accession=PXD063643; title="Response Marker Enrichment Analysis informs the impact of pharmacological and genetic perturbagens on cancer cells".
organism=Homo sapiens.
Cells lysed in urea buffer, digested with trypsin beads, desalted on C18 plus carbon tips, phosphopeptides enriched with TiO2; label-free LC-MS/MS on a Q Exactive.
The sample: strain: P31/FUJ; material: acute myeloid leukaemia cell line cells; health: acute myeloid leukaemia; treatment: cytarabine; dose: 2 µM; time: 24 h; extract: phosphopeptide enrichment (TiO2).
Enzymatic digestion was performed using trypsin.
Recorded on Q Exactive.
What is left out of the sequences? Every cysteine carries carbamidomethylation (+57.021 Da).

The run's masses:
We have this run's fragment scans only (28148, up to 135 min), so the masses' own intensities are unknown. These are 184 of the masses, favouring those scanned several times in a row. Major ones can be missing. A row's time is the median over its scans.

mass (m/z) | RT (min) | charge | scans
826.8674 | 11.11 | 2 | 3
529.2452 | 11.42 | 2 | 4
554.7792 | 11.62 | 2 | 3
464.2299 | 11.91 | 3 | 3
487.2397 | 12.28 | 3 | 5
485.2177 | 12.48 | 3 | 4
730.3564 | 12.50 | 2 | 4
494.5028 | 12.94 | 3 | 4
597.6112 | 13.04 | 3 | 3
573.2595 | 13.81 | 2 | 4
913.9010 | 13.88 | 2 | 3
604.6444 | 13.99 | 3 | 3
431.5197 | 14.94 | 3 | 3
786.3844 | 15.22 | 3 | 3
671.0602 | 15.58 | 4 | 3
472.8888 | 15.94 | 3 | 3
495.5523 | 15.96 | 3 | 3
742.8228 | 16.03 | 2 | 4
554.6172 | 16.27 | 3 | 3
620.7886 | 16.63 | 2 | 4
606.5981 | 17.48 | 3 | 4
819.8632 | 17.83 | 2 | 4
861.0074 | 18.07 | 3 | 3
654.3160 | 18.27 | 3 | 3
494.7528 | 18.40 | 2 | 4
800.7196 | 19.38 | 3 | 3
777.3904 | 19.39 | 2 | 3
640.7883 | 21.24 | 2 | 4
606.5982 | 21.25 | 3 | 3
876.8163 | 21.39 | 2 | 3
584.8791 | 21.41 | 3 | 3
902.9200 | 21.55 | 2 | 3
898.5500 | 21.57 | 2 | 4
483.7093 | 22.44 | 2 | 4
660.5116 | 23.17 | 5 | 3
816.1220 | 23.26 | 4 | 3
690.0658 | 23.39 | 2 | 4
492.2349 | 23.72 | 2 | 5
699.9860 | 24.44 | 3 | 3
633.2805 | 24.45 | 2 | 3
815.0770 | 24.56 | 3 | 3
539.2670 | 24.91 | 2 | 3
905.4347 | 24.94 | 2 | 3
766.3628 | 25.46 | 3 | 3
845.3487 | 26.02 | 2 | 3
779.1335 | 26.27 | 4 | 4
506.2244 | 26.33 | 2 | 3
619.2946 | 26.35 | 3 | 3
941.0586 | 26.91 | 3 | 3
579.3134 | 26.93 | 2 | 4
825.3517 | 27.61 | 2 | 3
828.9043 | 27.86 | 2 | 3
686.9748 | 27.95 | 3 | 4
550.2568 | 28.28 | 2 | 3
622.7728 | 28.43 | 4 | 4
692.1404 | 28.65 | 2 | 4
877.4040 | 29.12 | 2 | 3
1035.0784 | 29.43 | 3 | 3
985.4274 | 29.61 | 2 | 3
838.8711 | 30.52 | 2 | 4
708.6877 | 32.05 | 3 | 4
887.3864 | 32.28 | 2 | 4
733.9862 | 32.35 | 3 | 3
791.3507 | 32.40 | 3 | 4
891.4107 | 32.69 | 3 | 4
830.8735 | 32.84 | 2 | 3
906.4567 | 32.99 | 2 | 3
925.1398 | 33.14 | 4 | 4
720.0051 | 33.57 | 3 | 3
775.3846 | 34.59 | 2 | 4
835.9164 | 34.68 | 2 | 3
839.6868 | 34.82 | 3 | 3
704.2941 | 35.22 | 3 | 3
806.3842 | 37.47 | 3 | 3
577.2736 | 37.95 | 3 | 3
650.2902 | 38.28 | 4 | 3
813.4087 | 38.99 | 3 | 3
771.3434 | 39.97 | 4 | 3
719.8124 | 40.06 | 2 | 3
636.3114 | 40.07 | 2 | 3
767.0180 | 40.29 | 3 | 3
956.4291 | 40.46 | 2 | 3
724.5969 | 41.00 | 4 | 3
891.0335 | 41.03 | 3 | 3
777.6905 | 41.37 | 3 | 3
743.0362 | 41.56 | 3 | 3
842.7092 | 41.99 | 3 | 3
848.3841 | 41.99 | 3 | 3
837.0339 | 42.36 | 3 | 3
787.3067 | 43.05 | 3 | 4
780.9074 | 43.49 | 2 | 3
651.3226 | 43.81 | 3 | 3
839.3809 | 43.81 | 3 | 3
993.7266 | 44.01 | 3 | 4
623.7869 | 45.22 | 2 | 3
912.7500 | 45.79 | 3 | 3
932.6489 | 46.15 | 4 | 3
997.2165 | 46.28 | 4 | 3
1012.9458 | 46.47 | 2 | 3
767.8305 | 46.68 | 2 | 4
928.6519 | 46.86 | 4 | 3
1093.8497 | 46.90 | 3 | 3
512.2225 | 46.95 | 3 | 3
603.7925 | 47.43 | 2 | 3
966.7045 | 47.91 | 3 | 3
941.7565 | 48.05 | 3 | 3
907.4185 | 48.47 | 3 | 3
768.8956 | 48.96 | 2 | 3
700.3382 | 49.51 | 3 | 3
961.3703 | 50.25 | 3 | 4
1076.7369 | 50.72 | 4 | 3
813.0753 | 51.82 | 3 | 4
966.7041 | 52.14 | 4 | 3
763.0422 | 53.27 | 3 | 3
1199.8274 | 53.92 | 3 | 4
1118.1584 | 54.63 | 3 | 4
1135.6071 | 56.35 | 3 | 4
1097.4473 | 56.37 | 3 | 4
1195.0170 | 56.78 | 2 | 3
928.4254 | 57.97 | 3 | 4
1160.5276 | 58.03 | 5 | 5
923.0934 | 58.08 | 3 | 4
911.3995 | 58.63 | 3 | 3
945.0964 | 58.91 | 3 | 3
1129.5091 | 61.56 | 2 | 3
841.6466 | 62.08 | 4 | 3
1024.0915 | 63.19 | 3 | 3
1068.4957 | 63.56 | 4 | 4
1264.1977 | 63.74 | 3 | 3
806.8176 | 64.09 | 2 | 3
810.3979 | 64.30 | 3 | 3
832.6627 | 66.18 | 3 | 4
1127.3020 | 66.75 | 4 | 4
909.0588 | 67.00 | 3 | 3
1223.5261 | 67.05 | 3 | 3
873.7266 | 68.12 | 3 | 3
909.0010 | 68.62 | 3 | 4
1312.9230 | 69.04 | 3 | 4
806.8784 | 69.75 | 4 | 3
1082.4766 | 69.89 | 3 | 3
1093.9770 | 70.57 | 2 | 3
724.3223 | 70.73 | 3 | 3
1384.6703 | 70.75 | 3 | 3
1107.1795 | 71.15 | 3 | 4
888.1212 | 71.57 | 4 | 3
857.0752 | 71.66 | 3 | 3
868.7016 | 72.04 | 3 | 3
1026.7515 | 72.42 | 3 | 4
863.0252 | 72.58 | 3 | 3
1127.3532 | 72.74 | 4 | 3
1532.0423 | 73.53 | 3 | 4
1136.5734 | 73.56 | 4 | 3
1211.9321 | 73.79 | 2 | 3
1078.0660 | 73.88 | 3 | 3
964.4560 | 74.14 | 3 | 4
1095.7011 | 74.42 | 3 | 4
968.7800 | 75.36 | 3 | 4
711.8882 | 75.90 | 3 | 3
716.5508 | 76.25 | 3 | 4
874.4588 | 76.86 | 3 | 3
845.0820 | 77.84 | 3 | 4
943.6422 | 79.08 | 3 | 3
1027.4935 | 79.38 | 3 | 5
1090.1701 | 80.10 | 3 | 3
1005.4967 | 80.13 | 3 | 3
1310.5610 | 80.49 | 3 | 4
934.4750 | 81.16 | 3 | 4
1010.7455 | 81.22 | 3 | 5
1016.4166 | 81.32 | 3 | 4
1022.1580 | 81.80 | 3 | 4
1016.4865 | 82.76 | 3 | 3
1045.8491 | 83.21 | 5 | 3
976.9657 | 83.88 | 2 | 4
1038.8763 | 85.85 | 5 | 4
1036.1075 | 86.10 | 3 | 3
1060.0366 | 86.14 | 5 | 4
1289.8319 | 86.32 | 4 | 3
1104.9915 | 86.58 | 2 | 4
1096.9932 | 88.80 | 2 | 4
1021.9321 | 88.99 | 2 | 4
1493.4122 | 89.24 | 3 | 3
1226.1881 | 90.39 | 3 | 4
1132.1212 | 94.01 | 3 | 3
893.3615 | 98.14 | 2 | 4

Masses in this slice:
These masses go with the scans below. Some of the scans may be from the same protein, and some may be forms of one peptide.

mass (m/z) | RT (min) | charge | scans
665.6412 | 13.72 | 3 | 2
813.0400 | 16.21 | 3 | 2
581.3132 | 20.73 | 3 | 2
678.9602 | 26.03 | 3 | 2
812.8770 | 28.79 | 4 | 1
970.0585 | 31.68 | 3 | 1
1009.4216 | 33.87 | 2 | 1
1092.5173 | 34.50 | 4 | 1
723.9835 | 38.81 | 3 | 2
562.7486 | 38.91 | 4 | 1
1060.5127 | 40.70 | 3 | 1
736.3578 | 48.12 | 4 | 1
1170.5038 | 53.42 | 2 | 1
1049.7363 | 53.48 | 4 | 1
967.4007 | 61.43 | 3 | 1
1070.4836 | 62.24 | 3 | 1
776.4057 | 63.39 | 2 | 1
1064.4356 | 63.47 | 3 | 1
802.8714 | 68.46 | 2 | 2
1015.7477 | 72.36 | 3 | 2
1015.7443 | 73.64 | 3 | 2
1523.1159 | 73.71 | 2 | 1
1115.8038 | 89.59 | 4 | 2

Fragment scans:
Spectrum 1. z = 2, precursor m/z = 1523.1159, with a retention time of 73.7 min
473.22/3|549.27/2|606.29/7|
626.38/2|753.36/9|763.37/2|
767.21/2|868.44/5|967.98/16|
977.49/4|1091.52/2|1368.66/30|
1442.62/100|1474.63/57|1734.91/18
Match: [Acetyl]-MEDSM[Oxidation]DMDMS[Phospho]PLRPQNYLFGCELK
Estimated confidence: about even, 60%
Also possible: [Acetyl]-M[Oxidation]EDSMDMDMS[Phospho]PLRPQNYLFGCELK (less likely, 25%); [Acetyl]-MEDSMDM[Oxidation]DMS[Phospho]PLRPQNYLFGCELK (less likely, 5%)
What each peak is, taking the likeliest candidate: 549.27 is y4, 606.29 is y5, 753.36 is y6, 767.21 is b6, 967.98 is y16-H3PO4++, 1368.66 is y11, 1734.91 is y14

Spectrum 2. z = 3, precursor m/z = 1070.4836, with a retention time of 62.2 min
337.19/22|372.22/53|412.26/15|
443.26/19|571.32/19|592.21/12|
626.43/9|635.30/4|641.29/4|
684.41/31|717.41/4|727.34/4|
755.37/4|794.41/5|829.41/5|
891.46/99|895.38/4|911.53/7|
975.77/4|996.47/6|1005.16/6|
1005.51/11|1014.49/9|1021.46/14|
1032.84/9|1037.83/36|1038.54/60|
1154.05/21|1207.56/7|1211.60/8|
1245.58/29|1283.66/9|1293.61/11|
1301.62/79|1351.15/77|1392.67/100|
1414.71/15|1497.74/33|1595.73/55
Match: T[Phospho]KTVLS[Phospho]LFDEEEDKMEDQNIIQAPQK
Estimated confidence: more likely than not, 75%
Also possible: TKT[Phospho]VLS[Phospho]LFDEEEDKMEDQNIIQAPQK (less likely, 15%)
What each peak is, taking the likeliest candidate: 372.22 is y3, 412.26 is b4-H3PO4, 443.26 is y4, 571.32 is y5, 684.41 is y6, 829.41 is y14++, 911.53 is y8, 1037.83 is parent-H3PO4+++, 1283.66 is y11, 1301.62 is y22-H3PO4++, 1351.15 is y23-H3PO4++, 1414.71 is y12

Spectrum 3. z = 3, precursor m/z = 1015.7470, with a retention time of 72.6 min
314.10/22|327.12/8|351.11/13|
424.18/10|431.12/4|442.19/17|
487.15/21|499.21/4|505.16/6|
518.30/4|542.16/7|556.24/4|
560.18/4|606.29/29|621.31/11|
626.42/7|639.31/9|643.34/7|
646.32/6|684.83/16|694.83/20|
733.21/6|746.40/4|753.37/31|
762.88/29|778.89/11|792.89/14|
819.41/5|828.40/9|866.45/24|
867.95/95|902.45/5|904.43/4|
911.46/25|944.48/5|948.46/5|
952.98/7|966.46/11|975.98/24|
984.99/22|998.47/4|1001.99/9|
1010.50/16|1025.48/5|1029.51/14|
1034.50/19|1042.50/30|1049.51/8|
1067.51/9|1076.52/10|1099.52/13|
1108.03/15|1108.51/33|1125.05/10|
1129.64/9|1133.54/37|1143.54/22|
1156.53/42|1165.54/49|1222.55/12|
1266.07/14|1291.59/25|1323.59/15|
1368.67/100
Match: [Acetyl]-MEDS[Phospho]MDMDM[Oxidation]SPLRPQNYLFGCELK
Estimated confidence: highly likely, 95%
Also possible: n/a
What each peak is: 487.15 is b4-H3PO4, 606.29 is y5, 684.83 is y11++, 733.21 is b6-H3PO4, 753.37 is y6, 762.88 is y12++, 819.41 is y13++, 866.45 is y7, 867.95 is y14++, 902.45 is y15-H2O++, 911.46 is y15++, 952.98 is y16-CH4SO++, 975.98 is y16-H2O++, 984.99 is y16++, 1010.50 is y17-CH4SO++, 1029.51 is y8, 1042.50 is y17++, 1099.52 is y18-NH3++, 1108.03 is y18++, 1133.54 is y19-CH4SO++, 1143.54 is y9, 1156.53 is y19-H2O++, 1165.54 is y19++, 1222.55 is y20-NH3++, 1368.67 is y11

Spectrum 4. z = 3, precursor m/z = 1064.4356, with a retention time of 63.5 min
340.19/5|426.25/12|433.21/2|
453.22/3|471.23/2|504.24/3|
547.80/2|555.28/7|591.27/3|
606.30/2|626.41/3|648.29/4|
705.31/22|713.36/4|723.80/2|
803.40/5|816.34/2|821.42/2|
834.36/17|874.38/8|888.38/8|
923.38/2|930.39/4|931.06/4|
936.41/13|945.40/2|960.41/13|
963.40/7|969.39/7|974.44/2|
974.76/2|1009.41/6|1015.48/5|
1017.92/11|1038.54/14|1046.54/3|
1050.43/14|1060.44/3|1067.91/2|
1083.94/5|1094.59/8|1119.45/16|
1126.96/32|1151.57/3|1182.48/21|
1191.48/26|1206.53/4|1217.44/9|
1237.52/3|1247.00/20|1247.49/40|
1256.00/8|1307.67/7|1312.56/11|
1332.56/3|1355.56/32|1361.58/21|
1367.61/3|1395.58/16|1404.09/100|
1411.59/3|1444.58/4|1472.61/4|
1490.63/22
Match: [Acetyl]-MLPSLQESMDGDEKELES[Phospho]SEEGGSAEER
Estimated confidence: highly likely, 95%
Also possible: n/a
What each peak is: 433.21 is y3, 453.22 is b4-H2O, 471.23 is b4, 504.24 is y4, 555.28 is internal PSLQE, 591.27 is y5, 648.29 is y6, 705.31 is y7, 816.34 is y8-H2O, 834.36 is y8, 874.38 is y16-H3PO4++, 923.38 is y16++, 945.40 is y9-H2O, 960.41 is y18-H3PO4++, 963.40 is y9, 1009.41 is y18++, 1017.92 is y19-H3PO4++, 1050.43 is y10, 1119.45 is y11-H3PO4, 1126.96 is y21-H3PO4++, 1191.48 is y22-H3PO4++, 1217.44 is y11, 1355.56 is y25-H3PO4++, 1361.58 is y13-H3PO4, 1395.58 is b26-H3PO4++, 1404.09 is y26-H3PO4++, 1444.58 is b26++, 1490.63 is y14-H3PO4

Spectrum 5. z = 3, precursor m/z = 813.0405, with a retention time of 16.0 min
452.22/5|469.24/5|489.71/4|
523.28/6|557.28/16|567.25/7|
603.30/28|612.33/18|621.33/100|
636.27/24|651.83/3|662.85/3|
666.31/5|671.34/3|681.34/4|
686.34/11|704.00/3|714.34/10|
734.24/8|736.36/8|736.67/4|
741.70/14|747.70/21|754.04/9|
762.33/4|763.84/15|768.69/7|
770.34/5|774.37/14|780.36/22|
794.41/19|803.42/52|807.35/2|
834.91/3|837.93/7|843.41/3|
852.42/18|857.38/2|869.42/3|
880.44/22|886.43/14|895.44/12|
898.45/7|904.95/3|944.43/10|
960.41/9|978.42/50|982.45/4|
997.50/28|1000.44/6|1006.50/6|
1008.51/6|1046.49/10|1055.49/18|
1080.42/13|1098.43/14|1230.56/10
Match: TKPTQAAGPSS[Phospho]PQKPPT[Phospho]PEETK
Estimated confidence: about even, 55%
Also possible: TKPT[Phospho]QAAGPSSPQKPPT[Phospho]PEETK (less likely, 15%); TKPTQAAGPS[Phospho]SPQKPPT[Phospho]PEETK (less likely, 15%); T[Phospho]KPTQAAGPSSPQKPPT[Phospho]PEETK (less likely, 5%)
What each peak is, taking the likeliest candidate: 469.24 is internal PTQAA, 489.71 is y8++, 603.30 is y5, 666.31 is b13++, 686.34 is y6-H3PO4, 807.35 is parent-NH3+++, 880.44 is y8-H3PO4, 960.41 is y8-H2O, 978.42 is y8, 1008.51 is b11-H3PO4, 1046.49 is b20-H3PO4++, 1055.49 is y20-H3PO4++

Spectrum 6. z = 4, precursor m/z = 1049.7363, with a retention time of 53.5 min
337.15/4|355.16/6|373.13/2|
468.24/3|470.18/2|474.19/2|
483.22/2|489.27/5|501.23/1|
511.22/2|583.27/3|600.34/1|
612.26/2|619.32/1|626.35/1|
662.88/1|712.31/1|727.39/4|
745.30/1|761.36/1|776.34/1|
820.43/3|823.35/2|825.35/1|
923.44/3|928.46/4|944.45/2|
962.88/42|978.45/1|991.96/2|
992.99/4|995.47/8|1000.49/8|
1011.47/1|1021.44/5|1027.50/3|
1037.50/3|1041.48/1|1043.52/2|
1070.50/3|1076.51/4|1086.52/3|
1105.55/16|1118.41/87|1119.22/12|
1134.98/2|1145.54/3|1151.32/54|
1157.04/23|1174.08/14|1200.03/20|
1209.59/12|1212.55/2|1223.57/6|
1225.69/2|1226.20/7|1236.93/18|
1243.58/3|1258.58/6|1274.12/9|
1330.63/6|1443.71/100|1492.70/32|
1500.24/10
Match: EAATQEDPEQLPELEAHGVS[Phospho]ESEGEERPVAEEEILLR
Estimated confidence: highly likely, 85%
Also possible: EAATQEDPEQLPELEAHGVSES[Phospho]EGEERPVAEEEILLR (less likely, 5%)
What each peak is, taking the likeliest candidate: 355.16 is b4-H2O, 468.24 is internal PEQL, 470.18 is internal QEDP, 483.22 is b5-H2O, 501.23 is b5, 612.26 is b6-H2O, 619.32 is y16+++, 662.88 is y11++, 727.39 is y12++, 745.30 is b7, 820.43 is y14++, 928.46 is y16++, 992.99 is y17++, 995.47 is y26+++, 1027.50 is y18-H3PO4++, 1076.51 is y18++, 1105.55 is y20-H3PO4++, 1145.54 is y20-H2O++, 1174.08 is y21-H3PO4++, 1209.59 is y22-H3PO4++, 1212.55 is b11, 1258.58 is y22++, 1274.12 is y23-H3PO4++, 1443.71 is y26-H3PO4++, 1492.70 is y26++, 1500.24 is y27-H3PO4++

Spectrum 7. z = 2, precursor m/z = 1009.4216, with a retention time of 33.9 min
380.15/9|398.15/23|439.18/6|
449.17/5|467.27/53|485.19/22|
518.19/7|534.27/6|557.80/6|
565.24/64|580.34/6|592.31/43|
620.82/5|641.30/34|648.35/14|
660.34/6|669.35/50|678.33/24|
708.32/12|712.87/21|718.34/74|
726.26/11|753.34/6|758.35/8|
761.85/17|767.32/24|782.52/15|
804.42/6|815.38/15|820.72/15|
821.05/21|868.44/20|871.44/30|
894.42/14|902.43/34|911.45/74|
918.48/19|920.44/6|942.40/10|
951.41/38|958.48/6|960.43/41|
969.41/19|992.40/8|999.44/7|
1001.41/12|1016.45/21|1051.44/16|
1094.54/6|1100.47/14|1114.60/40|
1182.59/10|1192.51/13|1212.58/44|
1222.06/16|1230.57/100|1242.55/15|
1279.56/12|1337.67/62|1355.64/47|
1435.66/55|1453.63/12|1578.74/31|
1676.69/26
Match: [Gln->pyro-Glu]-QNTASPGS[Phospho]PVNSHLPGS[Phospho]PK
Estimated confidence: almost certain, 99%
Also possible: n/a
What each peak is: 380.15 is b4-H2O, 467.27 is y5-H3PO4, 557.80 is y11-H3PO4++, 565.24 is y5, 580.34 is y6-H3PO4, 641.30 is y12-H3PO4++, 648.35 is internal PVNSHL, 678.33 is y6, 718.34 is y14-H3PO4++, 761.85 is y15-H3PO4++, 767.32 is y14++, 804.42 is y8-H3PO4, 815.38 is y7, 902.43 is y8, 918.48 is y9-H3PO4, 960.43 is parent-H3PO4++, 999.44 is y9-NH3, 1016.45 is y9, 1114.60 is y11-H3PO4, 1212.58 is y11, 1242.55 is b13-H3PO4, 1355.64 is b14-H3PO4, 1435.66 is y14-H3PO4, 1453.63 is b14, 1676.69 is b17-H3PO4

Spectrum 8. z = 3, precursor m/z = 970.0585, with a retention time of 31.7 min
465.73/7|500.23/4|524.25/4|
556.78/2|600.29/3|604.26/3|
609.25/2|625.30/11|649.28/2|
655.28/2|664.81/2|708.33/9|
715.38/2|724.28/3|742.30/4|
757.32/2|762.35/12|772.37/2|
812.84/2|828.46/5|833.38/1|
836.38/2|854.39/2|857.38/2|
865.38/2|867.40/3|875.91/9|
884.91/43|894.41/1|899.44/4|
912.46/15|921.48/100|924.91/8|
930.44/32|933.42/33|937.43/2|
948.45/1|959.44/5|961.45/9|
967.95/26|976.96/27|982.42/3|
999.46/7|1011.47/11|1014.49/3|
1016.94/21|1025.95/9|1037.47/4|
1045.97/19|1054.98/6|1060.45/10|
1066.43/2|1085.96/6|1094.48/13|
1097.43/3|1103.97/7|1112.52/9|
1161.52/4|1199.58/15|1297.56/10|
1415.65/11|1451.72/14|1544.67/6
Match: VDSSTNSS[Phospho]PSPQQSESLS[Phospho]PAHTSDFR
Estimated confidence: highly likely, 90%
Also possible: n/a
What each peak is: 465.73 is y8++, 500.23 is y9-H3PO4++, 524.25 is y4, 556.78 is y10-H3PO4++, 600.29 is y11-H3PO4++, 604.26 is b6, 625.30 is y5, 649.28 is y11++, 664.81 is y12-H3PO4++, 708.33 is y13-H3PO4++, 757.32 is y13++, 762.35 is y6, 772.37 is y14-H3PO4++, 812.84 is y14-NH3++, 833.38 is y7, 836.38 is y15-H3PO4++, 884.91 is y16-H3PO4++, 924.91 is y16-H2O++, 930.44 is y8, 976.96 is y18-H3PO4++, 999.46 is y9-H3PO4, 1016.94 is y18-H2O++, 1025.95 is y18++, 1060.45 is y19-H3PO4++, 1097.43 is y9, 1103.97 is y20-H3PO4++, 1199.58 is y11-H3PO4, 1297.56 is y11, 1415.65 is y13-H3PO4

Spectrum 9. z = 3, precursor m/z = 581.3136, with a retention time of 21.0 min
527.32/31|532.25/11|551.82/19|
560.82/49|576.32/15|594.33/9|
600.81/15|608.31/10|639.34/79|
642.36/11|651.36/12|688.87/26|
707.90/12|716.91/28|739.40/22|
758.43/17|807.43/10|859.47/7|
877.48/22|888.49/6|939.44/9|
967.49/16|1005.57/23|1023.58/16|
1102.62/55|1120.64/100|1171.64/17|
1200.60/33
Match: KT[Phospho]PSKPPAQLSPSVPK
Estimated confidence: more likely than not, 75%
Also possible: KTPSKPPAQLS[Phospho]PSVPK (less likely, 10%); something else (less likely, 15%)
What each peak is, taking the likeliest candidate: 527.32 is y5, 551.82 is y11-H2O++, 560.82 is y11++, 594.33 is internal PPAQLS, 608.31 is b11++, 651.36 is b13-H3PO4++, 707.90 is y14-H2O++, 716.91 is y14++, 758.43 is y15-H3PO4++, 1005.57 is y10-H2O, 1023.58 is y10, 1102.62 is y11-H2O, 1120.64 is y11

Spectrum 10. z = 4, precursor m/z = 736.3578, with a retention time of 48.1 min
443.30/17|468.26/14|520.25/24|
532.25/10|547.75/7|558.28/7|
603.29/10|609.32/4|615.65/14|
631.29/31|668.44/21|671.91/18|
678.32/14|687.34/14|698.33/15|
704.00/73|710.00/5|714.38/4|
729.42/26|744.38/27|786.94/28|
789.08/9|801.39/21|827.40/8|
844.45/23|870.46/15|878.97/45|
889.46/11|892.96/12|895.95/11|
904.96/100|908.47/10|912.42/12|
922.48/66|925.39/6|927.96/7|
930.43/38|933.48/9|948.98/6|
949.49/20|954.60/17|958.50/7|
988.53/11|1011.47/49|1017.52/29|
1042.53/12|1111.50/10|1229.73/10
Match: SPMFPALGEASS[Phospho]DDDLFQSAKPKPAKK
Estimated confidence: more likely than not, 80%
Also possible: SPMFPALGEAS[Phospho]SDDDLFQSAKPKPAKK (less likely, 20%)
What each peak is, taking the likeliest candidate: 443.30 is y4, 631.29 is b6, 668.44 is y6, 671.91 is y12++, 729.42 is y13++, 744.38 is b7, 786.94 is y14++, 801.39 is b8, 827.40 is y23+++, 844.45 is y15++, 878.97 is y16-H3PO4++, 912.42 is b9-H2O, 922.48 is y17-H3PO4++, 927.96 is y16++, 930.43 is b9, 954.60 is y9, 1229.73 is y11

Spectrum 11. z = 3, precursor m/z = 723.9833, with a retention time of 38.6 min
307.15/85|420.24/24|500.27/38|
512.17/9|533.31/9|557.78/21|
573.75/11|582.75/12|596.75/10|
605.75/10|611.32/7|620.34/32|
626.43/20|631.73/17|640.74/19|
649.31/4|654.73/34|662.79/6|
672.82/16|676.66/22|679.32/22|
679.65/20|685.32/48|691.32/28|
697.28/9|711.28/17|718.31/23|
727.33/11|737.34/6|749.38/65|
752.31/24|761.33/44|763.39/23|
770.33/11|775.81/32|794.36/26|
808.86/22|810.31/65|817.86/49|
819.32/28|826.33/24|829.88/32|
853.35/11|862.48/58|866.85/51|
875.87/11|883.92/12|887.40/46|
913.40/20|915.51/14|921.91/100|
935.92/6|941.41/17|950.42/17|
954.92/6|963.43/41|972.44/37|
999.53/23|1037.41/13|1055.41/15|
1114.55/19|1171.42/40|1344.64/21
Match: KTS[Phospho]DANETEDHLESLICK
Estimated confidence: highly likely, 85%
Also possible: KT[Phospho]SDANETEDHLESLICK (less likely, 10%)
What each peak is, taking the likeliest candidate: 420.24 is y3, 500.27 is y8++, 512.17 is b4, 533.31 is y4, 557.78 is y9++, 605.75 is b11-H3PO4++, 620.34 is y5, 654.73 is b11++, 672.82 is y11++, 691.32 is parent-H3PO4+++, 711.28 is b12++, 718.31 is parent-NH3+++, 737.34 is y12++, 749.38 is y6, 770.33 is b14-H3PO4++, 775.81 is b13++, 794.36 is y13++, 810.31 is b14-H2O++, 819.32 is b14++, 829.88 is y14++, 862.48 is y7, 866.85 is b15-H2O++, 875.87 is b15++, 887.40 is y15++, 921.91 is y16-H3PO4++, 963.43 is b17-H3PO4++, 972.44 is y17-H3PO4++, 999.53 is y8, 1114.55 is y9, 1171.42 is b10, 1344.64 is y11

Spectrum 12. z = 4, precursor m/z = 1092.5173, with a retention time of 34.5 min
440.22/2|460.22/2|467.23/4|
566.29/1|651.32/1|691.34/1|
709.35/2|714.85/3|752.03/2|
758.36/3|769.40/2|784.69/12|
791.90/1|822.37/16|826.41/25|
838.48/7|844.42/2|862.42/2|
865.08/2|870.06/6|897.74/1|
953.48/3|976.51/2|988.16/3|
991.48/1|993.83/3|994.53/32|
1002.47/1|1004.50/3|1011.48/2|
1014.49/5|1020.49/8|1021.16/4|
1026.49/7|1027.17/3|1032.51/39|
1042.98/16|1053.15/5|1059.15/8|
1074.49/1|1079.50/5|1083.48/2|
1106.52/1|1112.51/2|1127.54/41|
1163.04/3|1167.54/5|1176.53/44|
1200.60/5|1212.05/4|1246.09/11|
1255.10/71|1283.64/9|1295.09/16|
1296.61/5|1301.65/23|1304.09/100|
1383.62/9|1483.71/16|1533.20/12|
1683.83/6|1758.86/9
Match: TDSRLNLLDDGTLMIQNT[Phospho]QETDQGIYQCM[Oxidation]AKNVAGEVK via the M+1 peak
Estimated confidence: less likely, 30%
Also possible: TDSRLNLLDDGTLMIQNTQET[Phospho]DQGIYQCM[Oxidation]AKNVAGEVK via the M+1 peak (less likely, 5%); something else (more likely than not, 65%)
What each peak is, taking the likeliest candidate: 460.22 is b4, 651.32 is b12++, 1014.49 is y18++, 1200.60 is b11, 1212.05 is b21-NH3++, 1283.64 is b12-H2O, 1301.65 is b12, 1533.20 is y26++, 1683.83 is y15

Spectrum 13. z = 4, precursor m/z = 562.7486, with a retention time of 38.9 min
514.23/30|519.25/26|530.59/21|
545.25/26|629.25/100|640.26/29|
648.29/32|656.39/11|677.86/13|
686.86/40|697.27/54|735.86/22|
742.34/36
Match: SKS[Phospho]LCHDEIENLLDSDHR
Estimated confidence: about even, 45%
Also possible: S[Phospho]KSLCHDEIENLLDSDHR (about even, 45%)
What each peak is, taking the likeliest candidate: 514.23 is y4, 629.25 is y5, 640.26 is b10++, 648.29 is b11-H3PO4++, 697.27 is b11++, 742.34 is y6

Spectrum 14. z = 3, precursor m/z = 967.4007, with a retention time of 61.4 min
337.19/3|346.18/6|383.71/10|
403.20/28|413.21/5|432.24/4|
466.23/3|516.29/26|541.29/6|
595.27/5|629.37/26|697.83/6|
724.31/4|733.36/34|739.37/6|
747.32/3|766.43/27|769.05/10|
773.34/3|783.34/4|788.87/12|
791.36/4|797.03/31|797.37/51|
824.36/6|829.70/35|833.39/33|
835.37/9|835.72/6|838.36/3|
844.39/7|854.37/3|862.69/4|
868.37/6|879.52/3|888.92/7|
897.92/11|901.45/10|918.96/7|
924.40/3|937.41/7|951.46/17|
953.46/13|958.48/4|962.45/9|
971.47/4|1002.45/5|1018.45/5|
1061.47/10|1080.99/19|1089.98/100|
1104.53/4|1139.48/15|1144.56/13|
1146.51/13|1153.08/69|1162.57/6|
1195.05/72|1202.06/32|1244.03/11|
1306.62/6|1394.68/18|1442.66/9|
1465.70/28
Match: SLDPLGS[Phospho]EEEAEAS[Phospho]EDDSLHLLGGGGR
Estimated confidence: about even, 50%
Also possible: S[Phospho]LDPLGSEEEAEAS[Phospho]EDDSLHLLGGGGR (less likely, 35%); SLDPLGS[Phospho]EEEAEASEDDS[Phospho]LHLLGGGGR (less likely, 5%); S[Phospho]LDPLGSEEEAEASEDDS[Phospho]LHLLGGGGR (less likely, 5%)
What each peak is, taking the likeliest candidate: 346.18 is y4, 383.71 is y8++, 403.20 is y5, 516.29 is y6, 541.29 is y11++, 629.37 is y7, 697.83 is y14-H3PO4++, 733.36 is y15-H3PO4++, 766.43 is y8, 773.34 is y15-H2O++, 833.39 is y17-H3PO4++, 838.36 is y16-NH3++, 879.52 is y9, 897.92 is y18-H3PO4++, 962.45 is y19-H3PO4++, 1244.03 is y24-H3PO4++, 1394.68 is y14-H3PO4, 1465.70 is y15-H3PO4

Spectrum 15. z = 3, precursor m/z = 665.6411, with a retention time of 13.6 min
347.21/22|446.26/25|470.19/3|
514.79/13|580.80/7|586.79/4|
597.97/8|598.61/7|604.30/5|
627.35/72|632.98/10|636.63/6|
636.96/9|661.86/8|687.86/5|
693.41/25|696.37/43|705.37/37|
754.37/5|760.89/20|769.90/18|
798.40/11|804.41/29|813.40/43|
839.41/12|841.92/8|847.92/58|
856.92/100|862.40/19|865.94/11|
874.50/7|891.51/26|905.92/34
Match: SPSSESS[Phospho]PQHPTPPARPR
Estimated confidence: highly likely, 95%
Also possible: n/a
What each peak is: 347.21 is y6++, 446.26 is y8++, 470.19 is b5-H2O, 514.79 is y9++, 627.35 is y11++, 632.98 is parent-H3PO4+++, 636.63 is y17+++, 636.96 is y17+++ isotope, 661.86 is y12-H3PO4++, 693.41 is y6, 705.37 is y13-H3PO4++, 754.37 is y13++, 769.90 is y14-H3PO4++, 813.40 is y15-H3PO4++, 856.92 is y16-H3PO4++, 862.40 is y15++, 874.50 is y8-NH3, 891.51 is y8, 905.92 is y16++

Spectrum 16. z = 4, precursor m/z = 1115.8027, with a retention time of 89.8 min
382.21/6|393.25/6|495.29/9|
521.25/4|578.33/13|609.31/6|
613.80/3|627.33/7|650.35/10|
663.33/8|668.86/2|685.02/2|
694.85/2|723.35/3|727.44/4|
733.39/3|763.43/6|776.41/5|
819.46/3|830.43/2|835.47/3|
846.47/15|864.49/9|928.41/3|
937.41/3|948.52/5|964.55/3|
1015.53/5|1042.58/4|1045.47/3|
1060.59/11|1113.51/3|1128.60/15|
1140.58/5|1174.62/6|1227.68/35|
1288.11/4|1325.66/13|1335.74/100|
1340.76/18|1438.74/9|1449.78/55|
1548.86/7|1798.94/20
Match: GQPVLT[Phospho]PPDQLVIANIDQSDFEGFSYVNPQFVHPILQSAV
Estimated confidence: highly likely, 90%
Also possible: n/a
What each peak is: 382.21 is b4, 495.29 is b5, 578.33 is b6-H3PO4, 650.35 is internal PPDQLV, 727.44 is y7, 846.47 is y8-H2O, 864.49 is y8, 1015.53 is b10-H3PO4, 1113.51 is b10, 1128.60 is b11-H3PO4, 1227.68 is b12-H3PO4, 1325.66 is b12, 1335.74 is y12, 1340.76 is b13-H3PO4, 1438.74 is b13, 1449.78 is y13, 1548.86 is y14, 1798.94 is y16

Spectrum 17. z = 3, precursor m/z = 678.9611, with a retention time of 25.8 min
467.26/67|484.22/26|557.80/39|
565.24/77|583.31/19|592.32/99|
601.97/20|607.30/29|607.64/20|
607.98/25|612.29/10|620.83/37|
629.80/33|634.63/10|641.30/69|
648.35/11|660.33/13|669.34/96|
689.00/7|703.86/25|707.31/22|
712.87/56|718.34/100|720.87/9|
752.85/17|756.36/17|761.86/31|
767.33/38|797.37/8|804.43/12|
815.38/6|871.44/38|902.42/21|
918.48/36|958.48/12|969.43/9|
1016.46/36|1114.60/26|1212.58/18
Relative to scan 7, the neutral mass is about 17.03 Da heavier. Recurring here: that scan's y5, y7, y8, y9, y11 and y14++.
Match: QNTASPGS[Phospho]PVNSHLPGS[Phospho]PK
Estimated confidence: highly likely, 90%
Also possible: n/a
What each peak is: 467.26 is y5-H3PO4, 484.22 is b5-H2O, 557.80 is y11-H3PO4++, 565.24 is y5, 641.30 is y12-H3PO4++, 648.35 is internal PVNSHL, 718.34 is y14-H3PO4++, 761.86 is y15-H3PO4++, 767.33 is y14++, 797.37 is y7-H2O, 804.43 is y8-H3PO4, 815.38 is y7, 902.42 is y8, 918.48 is y9-H3PO4, 1016.46 is y9, 1114.60 is y11-H3PO4, 1212.58 is y11

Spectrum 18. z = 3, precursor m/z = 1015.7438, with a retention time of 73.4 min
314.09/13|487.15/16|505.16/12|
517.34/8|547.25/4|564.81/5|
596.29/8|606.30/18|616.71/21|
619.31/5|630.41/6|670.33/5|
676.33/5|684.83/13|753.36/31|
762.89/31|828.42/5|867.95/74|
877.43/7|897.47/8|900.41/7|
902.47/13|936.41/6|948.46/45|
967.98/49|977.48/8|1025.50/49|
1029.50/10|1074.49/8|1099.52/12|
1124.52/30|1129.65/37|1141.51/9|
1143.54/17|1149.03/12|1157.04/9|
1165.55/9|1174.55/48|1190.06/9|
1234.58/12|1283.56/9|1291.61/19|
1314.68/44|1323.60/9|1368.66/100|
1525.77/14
The same precursor as scan 3. A modification may sit on another residue here, which would move the fragments between the two sites. Recurring here: scan 3's y5, y6, y8, y9, y11, y11++, y12++ and y14++.
Match: [Acetyl]-MEDSMDM[Oxidation]DMS[Phospho]PLRPQNYLFGCELK
Estimated confidence: about even, 55%
Also possible: [Acetyl]-MEDSM[Oxidation]DMDMS[Phospho]PLRPQNYLFGCELK (less likely, 35%)
What each peak is, taking the likeliest candidate: 487.15 is b4-H2O, 505.16 is b4, 606.30 is y5, 676.33 is y11-NH3++, 684.83 is y11++, 753.36 is y6, 762.89 is y12++, 867.95 is y14++, 902.47 is y15-H3PO4++, 967.98 is y16-H3PO4++, 1025.50 is y17-H3PO4++, 1029.50 is y8, 1074.49 is y17++, 1143.54 is y9, 1368.66 is y11

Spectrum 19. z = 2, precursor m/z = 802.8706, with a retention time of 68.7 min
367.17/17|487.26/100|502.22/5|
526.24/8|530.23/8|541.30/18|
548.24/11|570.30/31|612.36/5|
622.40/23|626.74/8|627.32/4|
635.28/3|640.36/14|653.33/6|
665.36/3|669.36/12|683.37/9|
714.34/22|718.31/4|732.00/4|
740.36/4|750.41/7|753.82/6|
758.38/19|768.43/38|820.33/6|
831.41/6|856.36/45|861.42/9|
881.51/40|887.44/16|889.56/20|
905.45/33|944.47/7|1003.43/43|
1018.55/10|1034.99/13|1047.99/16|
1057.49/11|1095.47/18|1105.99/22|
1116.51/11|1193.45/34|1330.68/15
Match: [Gln->pyro-Glu]-QGEHLSNSTSAFSTR
Estimated confidence: about even, 60%
Also possible: something else (about even, 40%)
What each peak is: 530.23 is b5-H2O, 548.24 is b5, 635.28 is b6, 1057.49 is y10, 1095.47 is b11

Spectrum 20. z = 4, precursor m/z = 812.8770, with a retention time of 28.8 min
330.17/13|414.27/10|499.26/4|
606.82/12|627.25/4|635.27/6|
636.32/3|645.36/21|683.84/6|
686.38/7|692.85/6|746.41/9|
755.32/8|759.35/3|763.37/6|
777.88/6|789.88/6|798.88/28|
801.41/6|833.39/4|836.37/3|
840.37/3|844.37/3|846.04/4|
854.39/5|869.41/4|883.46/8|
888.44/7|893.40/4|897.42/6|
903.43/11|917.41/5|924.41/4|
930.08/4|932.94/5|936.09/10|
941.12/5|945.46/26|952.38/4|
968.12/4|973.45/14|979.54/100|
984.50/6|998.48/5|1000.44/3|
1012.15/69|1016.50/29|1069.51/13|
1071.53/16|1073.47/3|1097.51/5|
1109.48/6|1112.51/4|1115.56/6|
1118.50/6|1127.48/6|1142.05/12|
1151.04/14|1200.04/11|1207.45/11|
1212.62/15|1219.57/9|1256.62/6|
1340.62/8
Match: TIDLGAAAHYTGDKAS[Phospho]PDQNASTHTPQSSVK
Estimated confidence: highly likely, 95%
Also possible: n/a
What each peak is: 330.17 is b3, 645.36 is y6, 683.84 is y13-H2O++, 692.85 is y13++, 746.41 is y7, 759.35 is y29++++, 777.88 is b16-H3PO4++, 789.88 is y15-H2O++, 798.88 is y15++, 833.39 is y16-H3PO4++, 846.04 is y23+++, 883.46 is y8, 893.40 is y25+++, 924.41 is b18-NH3++, 936.09 is y27+++, 973.45 is y18-NH3++, 984.50 is y9, 1069.51 is y21-H3PO4++, 1071.53 is y10, 1109.48 is y21-H2O++, 1118.50 is y21++, 1151.04 is y22-H3PO4++, 1200.04 is y22++, 1219.57 is y23-H3PO4++, 1256.62 is y12

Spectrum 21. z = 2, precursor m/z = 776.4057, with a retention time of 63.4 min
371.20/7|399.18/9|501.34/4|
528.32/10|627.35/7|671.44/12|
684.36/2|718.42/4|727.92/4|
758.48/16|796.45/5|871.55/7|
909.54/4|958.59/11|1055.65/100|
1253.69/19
Match: TVS[Phospho]EPSLSGLLQIK
Estimated confidence: highly likely, 95%
Also possible: n/a
What each peak is: 399.18 is b4-H3PO4, 501.34 is y4, 528.32 is y10++, 627.35 is y12-H3PO4++, 671.44 is y6, 758.48 is y7, 871.55 is y8, 958.59 is y9, 1055.65 is y10, 1253.69 is y12-H3PO4

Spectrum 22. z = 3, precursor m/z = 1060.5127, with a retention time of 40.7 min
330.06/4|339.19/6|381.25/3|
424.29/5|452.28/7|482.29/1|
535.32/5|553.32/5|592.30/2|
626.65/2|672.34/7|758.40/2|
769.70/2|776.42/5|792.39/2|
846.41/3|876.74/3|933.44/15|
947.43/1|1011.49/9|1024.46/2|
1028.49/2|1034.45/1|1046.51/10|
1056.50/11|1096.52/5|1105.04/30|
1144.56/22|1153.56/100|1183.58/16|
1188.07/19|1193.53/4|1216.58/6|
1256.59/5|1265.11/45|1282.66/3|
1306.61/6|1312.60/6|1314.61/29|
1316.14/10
Match: APGLITPGS[Phospho]PPPAQQNQYVHISSSPQNTGR
Estimated confidence: highly likely, 90%
Also possible: n/a
What each peak is: 381.25 is internal PGLI, 452.28 is b5, 535.32 is b6-H2O, 592.30 is y11++, 672.34 is y6, 776.42 is b9-H3PO4, 846.41 is y8, 933.44 is y9, 1028.49 is y10-H2O, 1046.51 is y10, 1056.50 is y19++, 1096.52 is y20-NH3++, 1105.04 is y20++, 1144.56 is y21-H2O++, 1153.56 is y21++, 1183.58 is y11, 1188.07 is y22-H3PO4++, 1216.58 is y23-H3PO4++, 1256.59 is y23-H2O++, 1265.11 is y24-H3PO4++, 1282.66 is y12

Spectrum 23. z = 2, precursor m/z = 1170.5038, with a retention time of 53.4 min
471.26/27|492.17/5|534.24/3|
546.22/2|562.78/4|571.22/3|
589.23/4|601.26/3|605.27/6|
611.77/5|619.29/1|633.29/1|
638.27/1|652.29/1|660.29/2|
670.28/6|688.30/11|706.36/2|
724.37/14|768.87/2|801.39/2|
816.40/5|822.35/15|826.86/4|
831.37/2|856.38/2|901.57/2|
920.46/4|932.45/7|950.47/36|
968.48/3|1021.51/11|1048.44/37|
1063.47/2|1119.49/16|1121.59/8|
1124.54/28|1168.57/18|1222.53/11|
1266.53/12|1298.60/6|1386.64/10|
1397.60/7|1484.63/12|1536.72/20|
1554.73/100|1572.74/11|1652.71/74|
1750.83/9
Match: SAMDSPVPASMFAPEPSS[Phospho]PGAAR
Estimated confidence: highly likely, 95%
Also possible: n/a
What each peak is: 471.26 is y5, 492.17 is b5, 534.24 is internal PASMF, 571.22 is b6-H2O, 589.23 is b6, 605.27 is internal PASMFA, 638.27 is y6, 670.28 is b7-H2O, 688.30 is b7, 724.37 is y8-H3PO4, 822.35 is y8, 826.86 is y16++, 856.38 is b9, 950.47 is y10-H3PO4, 1021.51 is y11-H3PO4, 1048.44 is y10, 1119.49 is y11, 1168.57 is y12-H3PO4, 1266.53 is y12, 1386.64 is y14-H3PO4, 1397.60 is y13, 1484.63 is y14, 1554.73 is y16-H3PO4, 1652.71 is y16, 1750.83 is y18-H3PO4

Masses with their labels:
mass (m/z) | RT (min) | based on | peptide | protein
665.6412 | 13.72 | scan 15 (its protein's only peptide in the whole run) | SPSSESS[Phospho]PQHPTPPARPR | MAP2K7 (rests on one peptide)
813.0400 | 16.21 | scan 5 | TKPTQAAGPSS[Phospho]PQKPPT[Phospho]PEETK (site uncertain) | XRCC1
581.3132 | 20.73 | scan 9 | KT[Phospho]PSKPPAQLSPSVPK (site uncertain) | XRCC1
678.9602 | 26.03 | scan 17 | QNTASPGS[Phospho]PVNSHLPGS[Phospho]PK | PSD4
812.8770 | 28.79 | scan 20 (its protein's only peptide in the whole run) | TIDLGAAAHYTGDKAS[Phospho]PDQNASTHTPQSSVK | CLINT1 (rests on one peptide)
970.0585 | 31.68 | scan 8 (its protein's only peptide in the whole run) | VDSSTNSS[Phospho]PSPQQSESLS[Phospho]PAHTSDFR | BCL7B (rests on one peptide)
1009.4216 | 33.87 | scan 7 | [Gln->pyro-Glu]-QNTASPGS[Phospho]PVNSHLPGS[Phospho]PK | PSD4
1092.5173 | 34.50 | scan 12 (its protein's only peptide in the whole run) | TDSRLNLLDDGTLMIQNT[Phospho]QETDQGIYQCM[Oxidation]AKNVAGEVK via the M+1 peak (only a guess) | PXDN, if the peptide is right (rests on one peptide)
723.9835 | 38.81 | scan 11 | KTS[Phospho]DANETEDHLESLICK (site uncertain) | NCBP1
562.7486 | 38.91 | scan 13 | SKS[Phospho]LCHDEIENLLDSDHR (site uncertain) | CDC25B
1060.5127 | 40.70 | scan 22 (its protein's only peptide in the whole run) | APGLITPGS[Phospho]PPPAQQNQYVHISSSPQNTGR | ATXN1 (rests on one peptide)
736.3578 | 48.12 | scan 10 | SPMFPALGEASS[Phospho]DDDLFQSAKPKPAKK (site uncertain) | WASHC2A (or a close relative)
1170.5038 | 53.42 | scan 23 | SAMDSPVPASMFAPEPSS[Phospho]PGAAR | GTPBP1
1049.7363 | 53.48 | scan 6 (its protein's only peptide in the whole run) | EAATQEDPEQLPELEAHGVS[Phospho]ESEGEERPVAEEEILLR (site uncertain) | UTP14A (rests on one peptide)
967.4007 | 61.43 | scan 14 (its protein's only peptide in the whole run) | SLDPLGS[Phospho]EEEAEAS[Phospho]EDDSLHLLGGGGR (site uncertain) | PWP2 (rests on one peptide)
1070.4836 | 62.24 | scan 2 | T[Phospho]KTVLS[Phospho]LFDEEEDKMEDQNIIQAPQK (site uncertain) | WASHC2A (or a close relative)
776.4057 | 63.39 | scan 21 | TVS[Phospho]EPSLSGLLQIK | TET2
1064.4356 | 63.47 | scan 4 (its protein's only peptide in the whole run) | [Acetyl]-MLPSLQESMDGDEKELES[Phospho]SEEGGSAEER | C17orf75 (rests on one peptide)
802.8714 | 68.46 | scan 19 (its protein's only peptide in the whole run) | [Gln->pyro-Glu]-QGEHLSNSTSAFSTR (uncertain) | PXDN, if the peptide is right (rests on one peptide)
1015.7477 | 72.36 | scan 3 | [Acetyl]-MEDS[Phospho]MDMDM[Oxidation]SPLRPQNYLFGCELK | NPM1
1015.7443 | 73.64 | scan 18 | [Acetyl]-MEDSMDM[Oxidation]DMS[Phospho]PLRPQNYLFGCELK (site uncertain) | NPM1
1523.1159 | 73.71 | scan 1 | [Acetyl]-MEDSM[Oxidation]DMDMS[Phospho]PLRPQNYLFGCELK (site uncertain) | NPM1
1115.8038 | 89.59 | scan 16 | GQPVLT[Phospho]PPDQLVIANIDQSDFEGFSYVNPQFVHPILQSAV | PRKCA

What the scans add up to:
- Scans 2 and 10: 2 peptides of WASH complex subunit 2A (WASHC2A, Q641Q2). These scans cover residues 797-822 and 1169-1195 of its 1341 residues. Each could also come from a close relative.
- Scans 5 and 9: 2 peptides of DNA repair protein XRCC1 (XRCC1, P18887). These scans cover residues 256-271 and 437-458 of its 633 residues.